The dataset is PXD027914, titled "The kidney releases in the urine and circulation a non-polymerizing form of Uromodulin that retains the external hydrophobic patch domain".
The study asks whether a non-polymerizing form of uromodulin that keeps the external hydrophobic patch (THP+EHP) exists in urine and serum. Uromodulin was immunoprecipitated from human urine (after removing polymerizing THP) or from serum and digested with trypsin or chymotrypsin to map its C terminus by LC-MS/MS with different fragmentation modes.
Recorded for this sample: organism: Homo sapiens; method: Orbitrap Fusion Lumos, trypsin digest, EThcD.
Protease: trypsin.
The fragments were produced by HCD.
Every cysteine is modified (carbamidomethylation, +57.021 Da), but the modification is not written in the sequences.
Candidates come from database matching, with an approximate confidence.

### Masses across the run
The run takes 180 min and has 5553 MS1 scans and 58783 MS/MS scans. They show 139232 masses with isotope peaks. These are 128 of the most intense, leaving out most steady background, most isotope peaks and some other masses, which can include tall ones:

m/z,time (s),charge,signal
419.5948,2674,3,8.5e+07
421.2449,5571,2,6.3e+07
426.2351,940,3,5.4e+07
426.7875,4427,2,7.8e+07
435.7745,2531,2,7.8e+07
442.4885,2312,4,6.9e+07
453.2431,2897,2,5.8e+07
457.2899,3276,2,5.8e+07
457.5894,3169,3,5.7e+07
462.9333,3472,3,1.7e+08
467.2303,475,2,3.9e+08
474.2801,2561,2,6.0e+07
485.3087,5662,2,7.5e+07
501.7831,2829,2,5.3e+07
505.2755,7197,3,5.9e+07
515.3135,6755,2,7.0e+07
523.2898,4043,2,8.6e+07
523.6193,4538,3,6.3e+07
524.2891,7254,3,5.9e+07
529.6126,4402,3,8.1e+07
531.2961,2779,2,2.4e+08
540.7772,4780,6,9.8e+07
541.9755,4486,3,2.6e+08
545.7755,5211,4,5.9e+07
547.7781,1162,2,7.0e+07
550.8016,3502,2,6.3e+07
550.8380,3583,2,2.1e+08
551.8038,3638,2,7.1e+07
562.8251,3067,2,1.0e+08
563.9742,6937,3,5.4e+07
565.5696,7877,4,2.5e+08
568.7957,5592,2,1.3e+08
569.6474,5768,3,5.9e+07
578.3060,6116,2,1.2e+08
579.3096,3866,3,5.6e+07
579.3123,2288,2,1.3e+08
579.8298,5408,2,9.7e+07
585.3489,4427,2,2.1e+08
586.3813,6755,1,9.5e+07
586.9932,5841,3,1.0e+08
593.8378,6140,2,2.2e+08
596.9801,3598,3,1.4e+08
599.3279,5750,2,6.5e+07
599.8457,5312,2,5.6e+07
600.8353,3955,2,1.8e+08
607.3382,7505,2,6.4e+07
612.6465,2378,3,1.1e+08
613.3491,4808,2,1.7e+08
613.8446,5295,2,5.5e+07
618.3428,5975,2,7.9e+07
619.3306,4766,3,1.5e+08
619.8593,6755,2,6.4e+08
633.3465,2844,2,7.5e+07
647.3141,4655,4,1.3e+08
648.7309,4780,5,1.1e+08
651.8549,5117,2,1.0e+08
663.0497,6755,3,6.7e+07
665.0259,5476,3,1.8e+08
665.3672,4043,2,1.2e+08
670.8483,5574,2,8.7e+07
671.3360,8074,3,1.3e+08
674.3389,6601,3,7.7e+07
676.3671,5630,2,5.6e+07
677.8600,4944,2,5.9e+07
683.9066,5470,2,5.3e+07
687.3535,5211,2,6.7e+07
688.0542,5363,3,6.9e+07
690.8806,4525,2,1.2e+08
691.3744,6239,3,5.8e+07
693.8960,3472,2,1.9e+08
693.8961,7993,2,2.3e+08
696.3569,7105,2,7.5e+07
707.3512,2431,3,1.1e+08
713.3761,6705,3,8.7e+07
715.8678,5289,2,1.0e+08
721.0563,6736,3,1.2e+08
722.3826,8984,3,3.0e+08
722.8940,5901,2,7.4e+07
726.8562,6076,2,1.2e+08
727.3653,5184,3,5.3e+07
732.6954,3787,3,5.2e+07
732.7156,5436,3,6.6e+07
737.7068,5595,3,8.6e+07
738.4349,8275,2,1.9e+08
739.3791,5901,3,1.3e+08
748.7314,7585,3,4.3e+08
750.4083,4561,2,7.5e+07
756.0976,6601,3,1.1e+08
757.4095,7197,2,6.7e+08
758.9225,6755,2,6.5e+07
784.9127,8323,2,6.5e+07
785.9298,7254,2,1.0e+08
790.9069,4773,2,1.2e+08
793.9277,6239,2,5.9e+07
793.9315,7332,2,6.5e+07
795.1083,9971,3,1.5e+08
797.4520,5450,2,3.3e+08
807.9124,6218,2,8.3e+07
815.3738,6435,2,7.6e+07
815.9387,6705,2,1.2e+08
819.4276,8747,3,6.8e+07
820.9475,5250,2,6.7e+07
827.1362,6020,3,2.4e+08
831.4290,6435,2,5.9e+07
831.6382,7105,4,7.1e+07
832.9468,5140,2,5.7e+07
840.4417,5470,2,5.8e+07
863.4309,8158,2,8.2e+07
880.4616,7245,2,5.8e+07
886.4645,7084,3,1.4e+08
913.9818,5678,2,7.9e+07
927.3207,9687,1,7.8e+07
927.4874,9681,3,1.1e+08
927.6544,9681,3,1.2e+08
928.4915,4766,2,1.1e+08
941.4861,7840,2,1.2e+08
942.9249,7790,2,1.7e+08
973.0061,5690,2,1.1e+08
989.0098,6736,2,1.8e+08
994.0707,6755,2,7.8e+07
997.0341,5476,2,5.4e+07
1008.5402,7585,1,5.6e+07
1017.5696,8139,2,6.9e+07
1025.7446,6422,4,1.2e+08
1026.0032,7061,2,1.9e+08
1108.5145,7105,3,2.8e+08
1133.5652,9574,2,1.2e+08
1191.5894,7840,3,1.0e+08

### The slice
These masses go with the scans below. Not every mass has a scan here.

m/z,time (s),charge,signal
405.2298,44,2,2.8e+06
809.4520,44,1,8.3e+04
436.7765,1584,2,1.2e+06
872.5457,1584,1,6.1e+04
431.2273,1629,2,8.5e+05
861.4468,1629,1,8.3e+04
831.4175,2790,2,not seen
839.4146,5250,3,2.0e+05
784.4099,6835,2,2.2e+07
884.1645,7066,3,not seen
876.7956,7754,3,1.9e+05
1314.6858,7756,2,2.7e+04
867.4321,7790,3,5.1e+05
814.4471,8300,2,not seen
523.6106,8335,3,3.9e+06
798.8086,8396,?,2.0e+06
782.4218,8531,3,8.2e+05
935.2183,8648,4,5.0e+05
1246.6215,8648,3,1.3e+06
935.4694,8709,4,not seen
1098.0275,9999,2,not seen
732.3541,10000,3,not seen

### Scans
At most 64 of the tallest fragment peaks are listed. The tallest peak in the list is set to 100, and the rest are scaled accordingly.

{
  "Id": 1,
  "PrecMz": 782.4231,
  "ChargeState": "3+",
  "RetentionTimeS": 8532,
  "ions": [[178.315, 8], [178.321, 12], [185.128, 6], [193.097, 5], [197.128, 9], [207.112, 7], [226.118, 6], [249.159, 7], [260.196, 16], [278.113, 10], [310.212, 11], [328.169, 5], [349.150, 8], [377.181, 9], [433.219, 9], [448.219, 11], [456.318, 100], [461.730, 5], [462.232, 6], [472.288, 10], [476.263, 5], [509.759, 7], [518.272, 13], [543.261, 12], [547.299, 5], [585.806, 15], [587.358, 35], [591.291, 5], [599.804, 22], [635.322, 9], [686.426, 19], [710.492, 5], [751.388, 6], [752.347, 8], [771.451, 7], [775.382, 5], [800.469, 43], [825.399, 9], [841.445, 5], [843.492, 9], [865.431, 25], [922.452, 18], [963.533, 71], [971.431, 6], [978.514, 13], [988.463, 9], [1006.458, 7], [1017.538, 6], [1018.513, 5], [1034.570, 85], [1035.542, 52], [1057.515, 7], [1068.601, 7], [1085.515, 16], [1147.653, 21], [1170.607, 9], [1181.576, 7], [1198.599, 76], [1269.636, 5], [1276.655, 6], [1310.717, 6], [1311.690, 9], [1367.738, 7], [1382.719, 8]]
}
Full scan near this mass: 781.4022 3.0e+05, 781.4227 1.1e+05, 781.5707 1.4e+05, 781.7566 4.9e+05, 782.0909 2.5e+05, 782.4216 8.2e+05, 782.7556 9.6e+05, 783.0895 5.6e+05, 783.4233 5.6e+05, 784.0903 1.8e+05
Annotation:
y2 +LK	260.20
y4 +PV	456.32
y5 +M	587.36
y6 +V	686.43
y7 +N	800.47
y8 +Y	963.53
y9 +A	1034.57
y10 +I	1147.65
y11 +Y	1310.72
y12 +G	1367.74
b4	476.26
b5 +A	547.30
b7 +GF	751.39
b8 +N	865.43
b8++	433.22
b9 +L	978.51
b10 +G	1035.54
b10++	518.27
b11 +Y	1198.60
b11++	599.80
b12 +I	1311.69
b13 +A	1382.72
b10-NH3	1018.51
b10-NH3++	509.76
b11-NH3	1181.58
b11-NH3++	591.29
a11	1170.61
internal IA	185.13
internal PV	197.13
internal YN	278.11
internal PVL	310.21
internal VMP	328.17
internal AYN	349.15
internal YNV	377.18
internal NLGY	448.22
internal IAYN	462.23
Peptide call: LPHQAGFNLGYIAYNVMPVLK
ID confidence: 99%

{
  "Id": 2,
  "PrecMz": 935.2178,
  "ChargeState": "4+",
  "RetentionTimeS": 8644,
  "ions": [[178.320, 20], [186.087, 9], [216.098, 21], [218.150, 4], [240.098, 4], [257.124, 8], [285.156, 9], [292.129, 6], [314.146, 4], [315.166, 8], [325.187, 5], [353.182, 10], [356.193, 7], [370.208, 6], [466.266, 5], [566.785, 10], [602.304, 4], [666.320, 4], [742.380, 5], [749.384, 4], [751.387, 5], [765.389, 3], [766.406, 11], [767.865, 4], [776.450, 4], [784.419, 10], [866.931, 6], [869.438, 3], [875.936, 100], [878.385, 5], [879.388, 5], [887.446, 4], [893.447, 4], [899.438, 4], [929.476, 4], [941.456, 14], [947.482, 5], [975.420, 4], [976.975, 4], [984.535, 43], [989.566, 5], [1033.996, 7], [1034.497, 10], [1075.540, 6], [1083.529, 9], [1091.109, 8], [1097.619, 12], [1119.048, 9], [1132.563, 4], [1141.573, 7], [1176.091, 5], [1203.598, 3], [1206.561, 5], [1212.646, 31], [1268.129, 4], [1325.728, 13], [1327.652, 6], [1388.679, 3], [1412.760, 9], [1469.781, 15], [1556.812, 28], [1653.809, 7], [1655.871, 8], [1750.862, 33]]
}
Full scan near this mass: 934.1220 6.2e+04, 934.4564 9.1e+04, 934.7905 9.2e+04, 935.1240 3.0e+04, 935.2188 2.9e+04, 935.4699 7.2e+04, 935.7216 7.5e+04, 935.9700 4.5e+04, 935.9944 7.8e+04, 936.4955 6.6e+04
Annotation:
y2 +AK	218.15
y7	776.45
y10 +SYD	1141.57
y11 +W	1327.65
y14 +PTQ	1653.81
y15 +P	1750.86
y15++	875.94
y16++ +M	941.46
y17++ +A	976.98
y18++ +N	1034.00
y19++ +V	1083.53
y20++ +A	1119.05
y23++ +GQL	1268.13
y24+++ +A	869.44
b2 +QQ	257.12
b3 +I	370.21
b7	784.42
b8 +Y	947.48
b9 +Q	1075.54
b10 +G	1132.56
b11 +A	1203.60
b13 +GQ	1388.68
y3-H2O	315.17
y15-H2O++	866.93
b2-NH3	240.10
b3-NH3	353.18
b4-NH3	466.27
b7-H2O	766.41
b8-H2O	929.48
internal QG	186.09
internal AVN	285.16
internal YQ	292.13
internal QGAG	314.15
internal AVNA	356.19
y18++ M+1	1034.50
Peptide call: QQIIDSVYQGAGQLAVNAMPPTQWSYDTTIKDAK
ID confidence: 99%

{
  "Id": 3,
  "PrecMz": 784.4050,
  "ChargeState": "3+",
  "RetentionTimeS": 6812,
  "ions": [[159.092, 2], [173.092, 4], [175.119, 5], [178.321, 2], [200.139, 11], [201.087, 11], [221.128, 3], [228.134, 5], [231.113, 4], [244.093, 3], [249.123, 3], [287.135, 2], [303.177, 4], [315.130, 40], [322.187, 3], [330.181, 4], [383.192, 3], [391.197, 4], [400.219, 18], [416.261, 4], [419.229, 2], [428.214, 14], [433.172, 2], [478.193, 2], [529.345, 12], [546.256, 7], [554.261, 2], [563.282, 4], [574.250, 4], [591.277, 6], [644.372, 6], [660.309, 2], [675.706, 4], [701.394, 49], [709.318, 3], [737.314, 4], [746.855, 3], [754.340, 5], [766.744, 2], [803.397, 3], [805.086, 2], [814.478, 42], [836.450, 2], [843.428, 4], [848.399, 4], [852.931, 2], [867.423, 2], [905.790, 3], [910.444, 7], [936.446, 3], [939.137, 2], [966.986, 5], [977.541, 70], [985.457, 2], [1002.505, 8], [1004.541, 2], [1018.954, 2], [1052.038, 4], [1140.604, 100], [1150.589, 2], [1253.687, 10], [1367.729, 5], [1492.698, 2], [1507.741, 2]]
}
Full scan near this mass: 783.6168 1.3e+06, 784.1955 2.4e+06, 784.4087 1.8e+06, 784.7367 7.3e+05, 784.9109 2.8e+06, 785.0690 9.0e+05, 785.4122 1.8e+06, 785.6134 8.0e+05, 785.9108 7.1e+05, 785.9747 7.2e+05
Annotation:
y8	848.40
y9 +H	985.46
y14	1492.70
y14++	746.86
y15++ +I	803.40
y16++ +V	852.93
y17++ +D	910.44
y18++ +L	966.99
y19++ +A	1002.51
y20++ +V	1052.04
b2 +FT	249.12
b4 +VA	419.23
y2-H2O	200.14
b2-H2O	231.11
b3-H2O	330.18
a2	221.13
Peptide call: FTVALDVIGHELAHGVTEDEAK
ID confidence: 90%
Probably mixed in: AENIYYIGDLIQR/2 at m/z 784.41, with y1 175.12, b2 201.09, y2 303.18, b3 315.13, y3 416.26, b4 428.21, y4 529.35, b5 591.28, y5 644.37, y6 701.39, b6 754.34, y7 814.48, b7 867.42, y8 977.54, y9 1140.60, y10 1253.69, y11 1367.73

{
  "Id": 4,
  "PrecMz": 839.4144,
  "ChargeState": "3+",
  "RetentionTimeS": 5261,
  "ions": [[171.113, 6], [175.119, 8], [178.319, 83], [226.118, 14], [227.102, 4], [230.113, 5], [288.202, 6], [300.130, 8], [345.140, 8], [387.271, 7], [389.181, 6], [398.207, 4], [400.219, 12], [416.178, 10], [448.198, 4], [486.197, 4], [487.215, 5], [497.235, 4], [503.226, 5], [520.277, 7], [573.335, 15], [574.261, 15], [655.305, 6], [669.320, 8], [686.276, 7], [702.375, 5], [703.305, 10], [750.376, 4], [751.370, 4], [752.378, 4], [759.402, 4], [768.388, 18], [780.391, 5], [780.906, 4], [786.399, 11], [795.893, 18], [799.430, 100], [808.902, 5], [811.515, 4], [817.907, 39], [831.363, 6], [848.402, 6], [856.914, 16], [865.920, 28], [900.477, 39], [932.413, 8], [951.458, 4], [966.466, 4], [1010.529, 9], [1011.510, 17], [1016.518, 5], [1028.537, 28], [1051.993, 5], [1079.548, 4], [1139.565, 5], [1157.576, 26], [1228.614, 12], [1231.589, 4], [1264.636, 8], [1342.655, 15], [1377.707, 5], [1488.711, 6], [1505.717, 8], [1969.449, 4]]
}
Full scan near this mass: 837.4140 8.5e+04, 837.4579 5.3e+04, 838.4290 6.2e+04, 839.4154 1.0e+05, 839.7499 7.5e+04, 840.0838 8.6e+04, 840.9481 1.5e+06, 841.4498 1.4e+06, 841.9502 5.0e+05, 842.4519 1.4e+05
Annotation:
y1 +R	175.12
y2 +L	288.20
y3 +V	387.27
y5 +GE	573.34
y6 +E	702.38
y7 +P	799.43
y8 +T	900.48
y9 +Q	1028.54
y10 +E	1157.58
y11 +A	1228.61
y12 +N	1342.66
y13 +Y	1505.72
y15++ +PQ	865.92
b2 +VA	171.11
b4 +TQ	400.22
b8	786.40
b10 +PQ	1011.51
y9-H2O	1010.53
y10-H2O	1139.57
y15-H2O++	856.91
b5-H2O	497.24
b7-H2O	655.31
b8-H2O	768.39
internal PQ	226.12
internal PE	227.10
internal TQ	230.11
internal TQD	345.14
internal PQY	389.18
internal ATQD	416.18
internal PQYN	503.23
internal PQYNA	574.26
internal PQYNAE	703.31
Peptide call: VATQDASLPQYNAEQTPEGEVLR
ID confidence: 99%

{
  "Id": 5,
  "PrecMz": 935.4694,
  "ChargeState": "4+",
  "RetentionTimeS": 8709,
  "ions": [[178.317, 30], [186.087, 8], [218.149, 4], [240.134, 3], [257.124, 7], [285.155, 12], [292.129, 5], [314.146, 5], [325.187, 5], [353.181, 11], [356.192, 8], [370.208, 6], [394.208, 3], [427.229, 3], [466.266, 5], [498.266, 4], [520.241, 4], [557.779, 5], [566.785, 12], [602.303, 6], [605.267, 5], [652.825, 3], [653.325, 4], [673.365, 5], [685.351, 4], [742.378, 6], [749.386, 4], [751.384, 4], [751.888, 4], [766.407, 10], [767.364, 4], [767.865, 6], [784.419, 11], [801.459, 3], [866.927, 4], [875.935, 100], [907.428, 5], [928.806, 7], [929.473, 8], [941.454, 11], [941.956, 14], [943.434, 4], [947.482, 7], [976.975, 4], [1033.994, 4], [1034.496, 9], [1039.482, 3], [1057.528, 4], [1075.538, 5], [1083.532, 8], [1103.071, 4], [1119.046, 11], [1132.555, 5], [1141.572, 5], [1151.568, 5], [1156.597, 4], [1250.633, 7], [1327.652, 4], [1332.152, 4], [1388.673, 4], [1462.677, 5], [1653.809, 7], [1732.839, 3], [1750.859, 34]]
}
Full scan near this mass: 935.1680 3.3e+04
Annotation:
y2 +AK	218.15
y10	1141.57
y11 +W	1327.65
y14 +PTQ	1653.81
y15 +P	1750.86
y15++	875.94
y16++ +M	941.45
y17++ +A	976.98
y18++ +N	1033.99
y19++ +V	1083.53
y20++ +A	1119.05
y25++	1332.15
b2 +QQ	257.12
b3 +I	370.21
b6 +IDS	685.35
b7 +V	784.42
b8 +Y	947.48
b9 +Q	1075.54
b10 +G	1132.56
b13 +AGQ	1388.67
y15-H2O	1732.84
y15-H2O++	866.93
b3-NH3	353.18
b4-NH3	466.27
b7-H2O	766.41
b8-H2O	929.47
b9-H2O	1057.53
internal QG	186.09
internal AVN	285.16
internal YQ	292.13
internal QGAG	314.15
internal AVNA	356.19
y16++ M+1	941.96
y18++ M+1	1034.50
Peptide call: QQIIDSVYQGAGQLAVNAMPPTQWSYDTTIKDAK as its M+1 isotope
ID confidence: 99%

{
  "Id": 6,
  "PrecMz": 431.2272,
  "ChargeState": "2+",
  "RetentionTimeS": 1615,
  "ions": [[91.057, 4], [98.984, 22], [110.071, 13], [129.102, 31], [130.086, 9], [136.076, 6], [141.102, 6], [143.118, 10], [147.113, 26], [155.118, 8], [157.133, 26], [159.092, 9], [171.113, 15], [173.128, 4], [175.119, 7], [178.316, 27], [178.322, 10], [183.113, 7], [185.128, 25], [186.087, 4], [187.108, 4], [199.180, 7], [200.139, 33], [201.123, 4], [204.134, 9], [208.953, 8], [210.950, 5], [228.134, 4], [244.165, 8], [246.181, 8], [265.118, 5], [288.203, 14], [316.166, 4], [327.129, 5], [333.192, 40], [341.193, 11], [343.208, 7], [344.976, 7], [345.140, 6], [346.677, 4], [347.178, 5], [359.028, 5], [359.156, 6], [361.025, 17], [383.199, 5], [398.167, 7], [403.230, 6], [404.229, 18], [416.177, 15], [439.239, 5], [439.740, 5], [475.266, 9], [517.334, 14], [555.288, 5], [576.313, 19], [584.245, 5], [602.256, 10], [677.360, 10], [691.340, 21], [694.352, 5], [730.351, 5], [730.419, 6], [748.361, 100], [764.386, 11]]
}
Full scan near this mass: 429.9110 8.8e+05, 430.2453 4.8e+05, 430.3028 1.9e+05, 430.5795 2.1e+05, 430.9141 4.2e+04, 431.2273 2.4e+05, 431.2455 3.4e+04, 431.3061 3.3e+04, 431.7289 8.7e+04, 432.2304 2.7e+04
Annotation:
y1 +K	147.11
y2 +W	333.19
y3 +A	404.23
y4 +A	475.27
y5 +T	576.31
y6 +D	691.34
y7 +G	748.36
b2 +IG	171.11
y1-H2O	129.10
y1-NH3	130.09
y2-NH3	316.17
y7-H2O	730.35
a2	143.12
internal GDTA	345.14
internal DTAA	359.16
imm(W)	159.09
Peptide call: IGDTAAWK
ID confidence: 99%

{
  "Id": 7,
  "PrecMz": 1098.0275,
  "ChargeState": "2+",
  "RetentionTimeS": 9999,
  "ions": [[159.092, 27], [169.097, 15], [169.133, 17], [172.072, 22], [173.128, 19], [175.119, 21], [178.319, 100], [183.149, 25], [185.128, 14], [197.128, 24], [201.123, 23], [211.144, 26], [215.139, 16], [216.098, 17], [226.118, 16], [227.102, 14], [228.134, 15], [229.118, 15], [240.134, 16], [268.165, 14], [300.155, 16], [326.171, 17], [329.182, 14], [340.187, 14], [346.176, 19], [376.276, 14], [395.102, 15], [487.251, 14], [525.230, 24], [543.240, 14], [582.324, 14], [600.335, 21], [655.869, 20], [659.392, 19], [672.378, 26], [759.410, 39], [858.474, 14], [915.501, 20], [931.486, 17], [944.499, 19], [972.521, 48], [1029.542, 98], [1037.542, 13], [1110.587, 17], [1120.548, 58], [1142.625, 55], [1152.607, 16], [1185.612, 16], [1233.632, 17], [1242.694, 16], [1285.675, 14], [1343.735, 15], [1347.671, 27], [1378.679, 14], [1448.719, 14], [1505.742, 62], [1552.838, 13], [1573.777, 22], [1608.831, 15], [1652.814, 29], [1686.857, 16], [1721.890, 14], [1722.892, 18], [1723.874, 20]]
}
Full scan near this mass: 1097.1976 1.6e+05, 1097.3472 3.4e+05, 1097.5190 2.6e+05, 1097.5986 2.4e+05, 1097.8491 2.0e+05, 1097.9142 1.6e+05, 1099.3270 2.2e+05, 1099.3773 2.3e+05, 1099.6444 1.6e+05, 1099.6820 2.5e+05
Annotation:
y1 +R	175.12
y10	1120.55
y11 +I	1233.63
y12 +N	1347.67
y13 +T	1448.72
y14 +G	1505.74
y15 +F	1652.81
b5	543.24
b5-H2O	525.23
a2	215.14
internal IGE	300.16
internal TNI	329.18
Peptide call: EIDNAFGTNIGEMLMAAIER
ID confidence: 90%

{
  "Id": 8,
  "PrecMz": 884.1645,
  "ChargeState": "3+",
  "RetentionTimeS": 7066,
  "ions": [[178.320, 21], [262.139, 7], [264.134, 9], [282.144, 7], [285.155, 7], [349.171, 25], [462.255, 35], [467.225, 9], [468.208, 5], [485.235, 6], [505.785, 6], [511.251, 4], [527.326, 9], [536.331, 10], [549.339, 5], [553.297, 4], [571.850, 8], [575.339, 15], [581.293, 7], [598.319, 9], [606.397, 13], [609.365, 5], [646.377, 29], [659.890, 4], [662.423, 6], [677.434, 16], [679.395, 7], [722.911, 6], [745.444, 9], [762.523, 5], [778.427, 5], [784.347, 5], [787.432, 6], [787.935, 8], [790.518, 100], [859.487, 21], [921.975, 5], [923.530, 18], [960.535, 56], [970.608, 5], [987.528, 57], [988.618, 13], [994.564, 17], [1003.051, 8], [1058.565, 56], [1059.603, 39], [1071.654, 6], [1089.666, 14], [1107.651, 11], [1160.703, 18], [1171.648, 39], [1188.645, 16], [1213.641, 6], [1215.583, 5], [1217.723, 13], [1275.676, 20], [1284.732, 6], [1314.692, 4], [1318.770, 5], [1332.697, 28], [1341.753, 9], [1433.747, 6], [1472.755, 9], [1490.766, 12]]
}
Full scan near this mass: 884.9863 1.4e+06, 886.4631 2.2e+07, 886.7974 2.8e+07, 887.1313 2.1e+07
Annotation:
y2 +DK	262.14
y3 +S	349.17
y4 +L	462.26
y5 +I	575.34
y6 +A	646.38
y7 +V	745.44
y8 +N	859.49
y9 +T	960.54
y10 +V	1059.60
y11 +E	1188.65
y12 +S	1275.68
y13 +G	1332.70
y14 +T	1433.75
y15 +G	1490.77
y20++	987.53
b6	606.40
b7 +A	677.43
b8 +I	790.52
b10 +PT	988.62
b11 +T	1089.67
b12 +A	1160.70
b13 +G	1217.72
b13++	609.37
b14 +T	1318.77
b14++	659.89
b21++	1003.05
y13-H2O	1314.69
y15-H2O	1472.76
y19-H2O++	921.98
b10-H2O	970.61
b11-H2O	1071.65
b11-H2O++	536.33
b12-H2O++	571.85
b15-H2O++	679.40
b16-H2O++	722.91
b17-H2O++	787.43
a8	762.52
internal NVA	285.16
b17-H2O++ M+1	787.94
Peptide call: KGPPLIAIPTTAGTGSEVTNVAILSDK
ID confidence: 99%
Probably mixed in: EALNGLIAPADM(+15.99)GLIVR/2 at m/z 884.99, with b5 485.24, b6 598.32, y10 1058.57, y11 1171.65, y12 1284.73, y13 1341.75

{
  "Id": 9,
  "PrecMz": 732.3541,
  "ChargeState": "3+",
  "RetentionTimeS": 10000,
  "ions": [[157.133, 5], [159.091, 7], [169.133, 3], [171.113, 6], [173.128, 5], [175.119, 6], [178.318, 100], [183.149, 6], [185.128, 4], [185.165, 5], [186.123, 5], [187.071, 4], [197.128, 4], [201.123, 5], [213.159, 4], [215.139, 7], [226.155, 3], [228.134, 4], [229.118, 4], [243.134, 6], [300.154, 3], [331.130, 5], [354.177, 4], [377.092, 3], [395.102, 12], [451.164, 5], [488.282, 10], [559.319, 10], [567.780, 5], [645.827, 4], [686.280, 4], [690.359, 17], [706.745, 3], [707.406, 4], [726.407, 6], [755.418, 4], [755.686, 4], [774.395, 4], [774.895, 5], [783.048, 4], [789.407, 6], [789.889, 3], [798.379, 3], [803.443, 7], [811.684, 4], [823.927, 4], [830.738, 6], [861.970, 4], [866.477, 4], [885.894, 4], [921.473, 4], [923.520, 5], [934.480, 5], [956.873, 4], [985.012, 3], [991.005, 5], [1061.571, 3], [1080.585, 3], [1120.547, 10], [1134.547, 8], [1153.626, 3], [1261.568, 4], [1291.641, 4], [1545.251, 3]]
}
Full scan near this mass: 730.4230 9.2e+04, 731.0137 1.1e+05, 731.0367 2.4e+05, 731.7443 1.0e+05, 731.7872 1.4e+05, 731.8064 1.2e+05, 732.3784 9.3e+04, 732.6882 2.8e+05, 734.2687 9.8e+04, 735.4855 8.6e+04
Annotation:
y1 +R	175.12
y4 +AIE	488.28
y5 +A	559.32
y6 +M	690.36
y7 +L	803.44
y8 +M	934.48
y10 +GE	1120.55
b2 +EI	243.13
b12	1261.57
a2	215.14
Peptide call: EIDNAFGTNIGEMLMAAIER
ID confidence: 90%

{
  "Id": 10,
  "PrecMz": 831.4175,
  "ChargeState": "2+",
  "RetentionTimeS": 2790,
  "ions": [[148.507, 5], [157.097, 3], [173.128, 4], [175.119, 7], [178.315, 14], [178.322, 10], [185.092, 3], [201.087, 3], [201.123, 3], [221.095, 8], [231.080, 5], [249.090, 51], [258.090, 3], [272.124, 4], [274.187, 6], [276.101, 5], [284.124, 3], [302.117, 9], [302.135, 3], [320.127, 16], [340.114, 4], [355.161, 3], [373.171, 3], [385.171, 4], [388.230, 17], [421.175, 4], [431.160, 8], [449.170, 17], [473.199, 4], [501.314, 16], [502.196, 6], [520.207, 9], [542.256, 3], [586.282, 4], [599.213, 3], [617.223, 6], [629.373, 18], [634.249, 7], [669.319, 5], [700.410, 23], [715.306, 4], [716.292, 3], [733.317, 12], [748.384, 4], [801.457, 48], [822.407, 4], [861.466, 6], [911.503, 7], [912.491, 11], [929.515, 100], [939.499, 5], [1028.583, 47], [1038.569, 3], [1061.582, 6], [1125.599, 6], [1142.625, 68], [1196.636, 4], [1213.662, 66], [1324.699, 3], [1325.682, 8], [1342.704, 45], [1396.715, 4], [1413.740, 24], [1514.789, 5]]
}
Annotation:
y1 +R	175.12
y2 +V	274.19
y3 +N	388.23
y4 +I	501.31
y5 +Q	629.37
y6 +A	700.41
y7 +T	801.46
y8 +Q	929.52
y9 +V	1028.58
y10 +N	1142.63
y11 +A	1213.66
y12 +E	1342.70
y13 +A	1413.74
y14 +T	1514.79
b2 +M(+15.99)T	249.09
b3 +A	320.13
b4 +E	449.17
b5 +A	520.21
b6 +N	634.25
b7 +V	733.32
y8-H2O	911.50
y8-NH3	912.49
y10-NH3	1125.60
y11-NH3	1196.64
y12-H2O	1324.70
y12-NH3	1325.68
y13-NH3	1396.72
b2-CH4SO	185.09
b2-H2O	231.08
b3-H2O	302.12
b4-CH4SO	385.17
b4-H2O	431.16
b5-H2O	502.20
b6-NH3	617.22
b7-CH4SO	669.32
b7-H2O	715.31
b7-NH3	716.29
a2	221.10
a4	421.18
parent-H2O++	822.41
internal AE	201.09
internal AEA	272.12
internal TAE-H2O	284.12
internal TAE	302.14
internal TAEA	373.17
Peptide call: M(+15.99)TAEANVQTAQINVR
ID confidence: 99%

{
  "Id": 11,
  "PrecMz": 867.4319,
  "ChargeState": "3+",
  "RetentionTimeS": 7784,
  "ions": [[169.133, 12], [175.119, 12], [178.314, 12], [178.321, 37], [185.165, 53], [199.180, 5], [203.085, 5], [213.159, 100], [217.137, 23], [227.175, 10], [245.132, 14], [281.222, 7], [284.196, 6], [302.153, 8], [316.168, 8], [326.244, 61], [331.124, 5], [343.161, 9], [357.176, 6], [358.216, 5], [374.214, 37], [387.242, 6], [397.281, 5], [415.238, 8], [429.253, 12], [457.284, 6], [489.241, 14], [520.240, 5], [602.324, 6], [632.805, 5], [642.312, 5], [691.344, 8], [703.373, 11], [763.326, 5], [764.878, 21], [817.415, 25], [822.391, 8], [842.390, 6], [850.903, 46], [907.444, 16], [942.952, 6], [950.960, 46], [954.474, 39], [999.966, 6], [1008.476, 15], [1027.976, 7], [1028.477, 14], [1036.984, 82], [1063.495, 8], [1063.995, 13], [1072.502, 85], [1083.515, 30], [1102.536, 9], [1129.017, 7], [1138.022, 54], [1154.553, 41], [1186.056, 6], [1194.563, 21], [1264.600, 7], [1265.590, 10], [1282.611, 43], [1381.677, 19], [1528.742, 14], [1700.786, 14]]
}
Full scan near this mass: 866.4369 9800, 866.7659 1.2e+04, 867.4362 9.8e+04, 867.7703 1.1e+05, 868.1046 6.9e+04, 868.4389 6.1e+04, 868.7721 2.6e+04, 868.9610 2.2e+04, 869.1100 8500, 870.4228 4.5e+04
Annotation:
y1 +R	175.12
y3 +AQ	374.21
y4 +D	489.24
y5 +L	602.32
y6 +T	703.37
y7 +N	817.42
y8 +H	954.47
y9 +E	1083.52
y10 +A	1154.55
y11 +Q	1282.61
y12 +V	1381.68
y12++	691.34
y13 +F	1528.74
y13++	764.88
y14++ +D	822.39
y15 +G	1700.79
y15++	850.90
y16++ +L	907.44
y17++ +S	950.96
y18++ +D	1008.48
y19++ +G	1036.98
y20++ +A	1072.50
y21++ +M	1138.02
y22++ +L	1194.56
b2 +VL	213.16
b3 +L	326.24
b4 +M	457.28
y11-H2O	1264.60
y11-NH3	1265.59
y11-H2O++	632.81
y15-NH3++	842.39
y19-H2O++	1027.98
y19-NH3++	1028.48
y20-H2O++	1063.50
y20-NH3++	1064.00
y21-H2O++	1129.02
y22-NH3++	1186.06
a2	185.17
internal LL-CO	199.18
internal MA	203.09
internal LM-CO	217.14
internal LL	227.18
internal LM	245.13
internal LMA	316.17
internal AGDS	331.12
internal LLM	358.22
internal LLMA	429.25
Peptide call: VLLMAGDSLGDFVQAEHNTLDAQR
ID confidence: 99%

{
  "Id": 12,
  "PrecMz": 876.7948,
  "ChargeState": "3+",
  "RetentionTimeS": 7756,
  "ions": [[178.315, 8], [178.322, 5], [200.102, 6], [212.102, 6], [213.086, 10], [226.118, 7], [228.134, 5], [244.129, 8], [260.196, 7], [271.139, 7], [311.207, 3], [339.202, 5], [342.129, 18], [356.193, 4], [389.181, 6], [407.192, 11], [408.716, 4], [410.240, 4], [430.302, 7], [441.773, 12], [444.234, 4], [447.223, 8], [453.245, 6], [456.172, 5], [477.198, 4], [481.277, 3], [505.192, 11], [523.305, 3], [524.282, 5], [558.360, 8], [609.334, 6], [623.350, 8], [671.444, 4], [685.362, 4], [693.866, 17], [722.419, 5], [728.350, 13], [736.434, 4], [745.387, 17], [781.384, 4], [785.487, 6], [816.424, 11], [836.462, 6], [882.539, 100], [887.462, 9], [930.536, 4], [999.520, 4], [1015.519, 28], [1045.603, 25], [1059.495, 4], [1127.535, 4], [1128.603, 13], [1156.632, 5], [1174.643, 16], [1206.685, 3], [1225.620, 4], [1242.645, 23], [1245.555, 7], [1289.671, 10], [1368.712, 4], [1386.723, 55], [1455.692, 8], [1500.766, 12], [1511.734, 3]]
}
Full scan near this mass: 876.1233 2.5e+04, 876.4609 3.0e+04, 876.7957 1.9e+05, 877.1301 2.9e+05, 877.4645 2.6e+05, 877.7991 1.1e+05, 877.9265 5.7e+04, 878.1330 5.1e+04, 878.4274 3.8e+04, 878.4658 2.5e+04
Annotation:
y2 +LK	260.20
y4 +AV	430.30
y5 +Q	558.36
y6 +I	671.44
y7 +N	785.49
y8 +P	882.54
y8++	441.77
y9 +Y	1045.60
y9++	523.31
y10 +E	1174.64
y11 +D	1289.67
y12 +P	1386.72
y12++	693.87
y13 +N	1500.77
b2 +DK	244.13
b3 +Y	407.19
b7	745.39
b8 +A	816.42
b8++	408.72
b9 +A	887.46
b9++	444.23
b10 +Q	1015.52
b11 +I	1128.60
b12 +N	1242.65
y10-H2O	1156.63
y12-H2O	1368.71
b2-H2O	226.12
b3-H2O	389.18
b12-NH3	1225.62
internal AQ	200.10
internal NP	212.10
internal PD	213.09
internal IN	228.13
internal AAQ	271.14
internal PAGI	339.20
internal PDE	342.13
internal QIN	356.19
internal PAGIA	410.24
internal QINP	453.25
internal NPDE	456.17
internal PAGIAA	481.28
internal PDEY	505.19
internal PNIQA	524.28
internal PNIQAV	623.35
Peptide call: DKYPAGIAAQINPDEYPNIQAVLK
ID confidence: 99%

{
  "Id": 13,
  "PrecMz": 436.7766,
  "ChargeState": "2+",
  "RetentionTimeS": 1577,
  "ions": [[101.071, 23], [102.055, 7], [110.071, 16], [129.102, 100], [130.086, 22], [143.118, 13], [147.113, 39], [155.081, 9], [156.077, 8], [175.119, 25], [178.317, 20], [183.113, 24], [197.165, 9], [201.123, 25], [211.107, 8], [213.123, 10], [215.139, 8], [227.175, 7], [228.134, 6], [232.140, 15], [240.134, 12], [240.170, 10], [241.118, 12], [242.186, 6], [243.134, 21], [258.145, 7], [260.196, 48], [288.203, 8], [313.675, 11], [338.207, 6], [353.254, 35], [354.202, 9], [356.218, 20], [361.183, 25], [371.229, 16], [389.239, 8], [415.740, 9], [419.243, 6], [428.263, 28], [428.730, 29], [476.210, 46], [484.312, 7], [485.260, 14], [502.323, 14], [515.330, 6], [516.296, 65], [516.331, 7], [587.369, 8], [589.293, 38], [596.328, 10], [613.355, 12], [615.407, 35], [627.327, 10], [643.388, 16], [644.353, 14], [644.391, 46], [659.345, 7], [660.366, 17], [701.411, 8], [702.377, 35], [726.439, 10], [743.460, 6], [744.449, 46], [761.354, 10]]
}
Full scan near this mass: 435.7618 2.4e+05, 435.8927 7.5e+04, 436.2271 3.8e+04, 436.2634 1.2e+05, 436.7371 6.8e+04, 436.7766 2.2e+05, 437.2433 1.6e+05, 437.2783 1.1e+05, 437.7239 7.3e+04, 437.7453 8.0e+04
Annotation:
y1 +K	147.11
y2 +L	260.20
y3 +E	389.24
y4 +L	502.32
y5 +L	615.41
y6 +E	744.45
b2 +KE	258.15
b3 +L	371.23
b4 +L	484.31
b5 +E	613.36
b6 +L	726.44
y1-H2O	129.10
y1-NH3	130.09
y2-H2O	242.19
b2-H2O	240.13
b2-NH3	241.12
b3-NH3	354.20
b5-NH3	596.33
parent-NH3++	428.26
internal ELL-H2O	338.21
internal ELL	356.22
internal ELLE	485.26
imm(E)	102.06
Peptide call: KELLELK
ID confidence: 95%

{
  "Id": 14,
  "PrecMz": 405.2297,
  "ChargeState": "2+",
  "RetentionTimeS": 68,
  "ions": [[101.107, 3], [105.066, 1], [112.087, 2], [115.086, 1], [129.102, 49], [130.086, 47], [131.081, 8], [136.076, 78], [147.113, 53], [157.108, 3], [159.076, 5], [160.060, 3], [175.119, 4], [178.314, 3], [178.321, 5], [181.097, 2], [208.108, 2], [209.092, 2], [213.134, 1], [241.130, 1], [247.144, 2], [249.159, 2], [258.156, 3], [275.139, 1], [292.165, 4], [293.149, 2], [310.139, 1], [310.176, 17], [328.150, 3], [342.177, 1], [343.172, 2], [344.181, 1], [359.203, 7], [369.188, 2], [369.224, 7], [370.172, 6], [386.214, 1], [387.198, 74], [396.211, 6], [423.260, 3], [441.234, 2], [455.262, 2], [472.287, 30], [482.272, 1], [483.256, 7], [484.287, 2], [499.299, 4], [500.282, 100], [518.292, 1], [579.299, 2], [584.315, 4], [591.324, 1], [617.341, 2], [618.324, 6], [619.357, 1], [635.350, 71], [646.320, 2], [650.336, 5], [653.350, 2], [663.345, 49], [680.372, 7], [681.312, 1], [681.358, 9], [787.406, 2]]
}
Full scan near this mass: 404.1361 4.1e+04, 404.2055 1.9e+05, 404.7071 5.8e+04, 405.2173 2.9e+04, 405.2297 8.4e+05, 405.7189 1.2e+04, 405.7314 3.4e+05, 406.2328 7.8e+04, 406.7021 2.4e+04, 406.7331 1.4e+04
Annotation:
y1 +K	147.11
y2 +Y	310.18
y3 +L	423.26
y6 +GSN	681.36
b4	387.20
b5 +L	500.28
b6 +Y	663.35
y1-H2O	129.10
y1-NH3	130.09
y2-H2O	292.17
y2-NH3	293.15
b4-H2O	369.19
b4-NH3	370.17
b5-H2O	482.27
b5-NH3	483.26
b6-NH3	646.32
a1	101.11
a4	359.20
a5	472.29
a6	635.35
imm(Y)	136.08
Peptide call: KGSNLYK
ID confidence: 85%

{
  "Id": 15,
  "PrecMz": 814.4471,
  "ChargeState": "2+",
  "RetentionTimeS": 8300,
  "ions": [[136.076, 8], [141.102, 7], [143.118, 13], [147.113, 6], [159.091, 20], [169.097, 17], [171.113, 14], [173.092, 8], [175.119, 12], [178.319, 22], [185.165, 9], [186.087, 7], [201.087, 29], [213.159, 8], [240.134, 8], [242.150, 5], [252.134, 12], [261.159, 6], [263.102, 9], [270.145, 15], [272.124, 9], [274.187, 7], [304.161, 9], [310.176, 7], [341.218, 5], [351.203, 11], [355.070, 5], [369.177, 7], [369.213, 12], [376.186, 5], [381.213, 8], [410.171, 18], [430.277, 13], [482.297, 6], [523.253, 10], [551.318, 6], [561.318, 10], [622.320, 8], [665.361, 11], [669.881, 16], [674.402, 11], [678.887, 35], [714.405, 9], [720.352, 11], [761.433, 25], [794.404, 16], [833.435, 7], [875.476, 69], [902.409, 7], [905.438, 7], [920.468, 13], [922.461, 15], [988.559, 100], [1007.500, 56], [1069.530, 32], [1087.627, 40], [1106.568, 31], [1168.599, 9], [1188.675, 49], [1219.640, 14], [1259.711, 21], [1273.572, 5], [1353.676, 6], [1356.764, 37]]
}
Annotation:
y1 +R	175.12
y2 +V	274.19
y4 +GV	430.28
y5 +M	561.32
y6 +L	674.40
y7 +S	761.43
y8 +N	875.48
y9 +L	988.56
y10 +V	1087.63
y11 +T	1188.68
y12 +A	1259.71
y13 +P	1356.76
y13++	678.89
y14++ +A	714.41
b2 +AE	201.09
b3 +A	272.12
b4 +P	369.18
y13-H2O++	669.88
b6-H2O	523.25
b7-H2O	622.32
a2	173.09
internal AP-CO	141.10
internal AP	169.10
internal VL-CO	185.17
internal VL	213.16
internal APA	240.13
internal PAT-H2O	252.13
internal PAT	270.15
internal PATV	369.21
internal PATVL	482.30
Peptide call: AEAPATVLNSLMGVVR
ID confidence: 99%
Probably mixed in: AVLGDTEDTWGQVFQENGLAYK/3 at m/z 814.39, with y1 147.11, b2 171.11, y2 310.18, b4 341.22, y3 381.21, y5 551.32, y6 665.36, y7 794.40, b9 902.41, y8 922.46, y9 1069.53, y10 1168.60, b12 1273.57, y12 1353.68

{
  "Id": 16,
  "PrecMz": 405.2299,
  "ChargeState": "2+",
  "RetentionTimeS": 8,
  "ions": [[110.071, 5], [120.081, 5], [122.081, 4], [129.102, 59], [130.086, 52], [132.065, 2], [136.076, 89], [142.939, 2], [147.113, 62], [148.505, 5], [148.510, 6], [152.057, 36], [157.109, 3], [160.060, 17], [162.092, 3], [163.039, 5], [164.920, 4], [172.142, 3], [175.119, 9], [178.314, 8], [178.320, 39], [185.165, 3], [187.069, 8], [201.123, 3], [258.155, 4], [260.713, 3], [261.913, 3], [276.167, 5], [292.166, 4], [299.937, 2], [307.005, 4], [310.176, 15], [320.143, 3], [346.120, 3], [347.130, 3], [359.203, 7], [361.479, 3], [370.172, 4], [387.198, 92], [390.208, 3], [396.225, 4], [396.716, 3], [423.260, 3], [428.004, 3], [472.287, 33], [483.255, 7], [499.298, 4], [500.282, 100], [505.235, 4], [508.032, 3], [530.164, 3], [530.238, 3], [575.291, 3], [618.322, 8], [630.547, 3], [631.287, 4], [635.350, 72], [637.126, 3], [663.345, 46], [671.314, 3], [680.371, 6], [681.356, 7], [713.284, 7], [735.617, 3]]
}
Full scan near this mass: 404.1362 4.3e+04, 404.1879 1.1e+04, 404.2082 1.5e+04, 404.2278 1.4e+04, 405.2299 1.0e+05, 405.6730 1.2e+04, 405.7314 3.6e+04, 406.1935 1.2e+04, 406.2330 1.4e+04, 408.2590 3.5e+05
Same precursor as scan 14. Recurring here: scan 14's b4, b5, b6, y1, y2, y3 and y6.
Annotation:
y1 +K	147.11
y2 +Y	310.18
y3 +L	423.26
y6 +GSN	681.36
b4	387.20
b5 +L	500.28
b6 +Y	663.35
y1-H2O	129.10
y1-NH3	130.09
y2-H2O	292.17
b4-NH3	370.17
b5-NH3	483.26
a4	359.20
a5	472.29
a6	635.35
parent-H2O++	396.23
parent-NH3++	396.72
imm(Y)	136.08
Peptide call: KGSNLYK
ID confidence: 80%

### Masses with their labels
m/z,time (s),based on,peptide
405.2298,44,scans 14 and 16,KGSNLYK
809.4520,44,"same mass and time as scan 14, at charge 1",KGSNLYK
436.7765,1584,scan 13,KELLELK
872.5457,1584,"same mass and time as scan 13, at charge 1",KELLELK
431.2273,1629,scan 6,IGDTAAWK
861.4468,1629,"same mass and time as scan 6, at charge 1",IGDTAAWK
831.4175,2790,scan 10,M(+15.99)TAEANVQTAQINVR
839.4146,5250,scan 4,VATQDASLPQYNAEQTPEGEVLR
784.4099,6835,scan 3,FTVALDVIGHELAHGVTEDEAK
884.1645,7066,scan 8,KGPPLIAIPTTAGTGSEVTNVAILSDK
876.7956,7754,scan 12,DKYPAGIAAQINPDEYPNIQAVLK
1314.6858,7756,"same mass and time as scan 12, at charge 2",DKYPAGIAAQINPDEYPNIQAVLK
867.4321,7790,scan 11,VLLMAGDSLGDFVQAEHNTLDAQR
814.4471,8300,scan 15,AEAPATVLNSLMGVVR
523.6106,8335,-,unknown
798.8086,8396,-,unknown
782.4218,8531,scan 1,LPHQAGFNLGYIAYNVMPVLK
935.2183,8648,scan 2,QQIIDSVYQGAGQLAVNAMPPTQWSYDTTIKDAK
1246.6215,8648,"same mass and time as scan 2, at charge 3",QQIIDSVYQGAGQLAVNAMPPTQWSYDTTIKDAK
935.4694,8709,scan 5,QQIIDSVYQGAGQLAVNAMPPTQWSYDTTIKDAK as its M+1 isotope
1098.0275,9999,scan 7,EIDNAFGTNIGEMLMAAIER
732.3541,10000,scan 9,EIDNAFGTNIGEMLMAAIER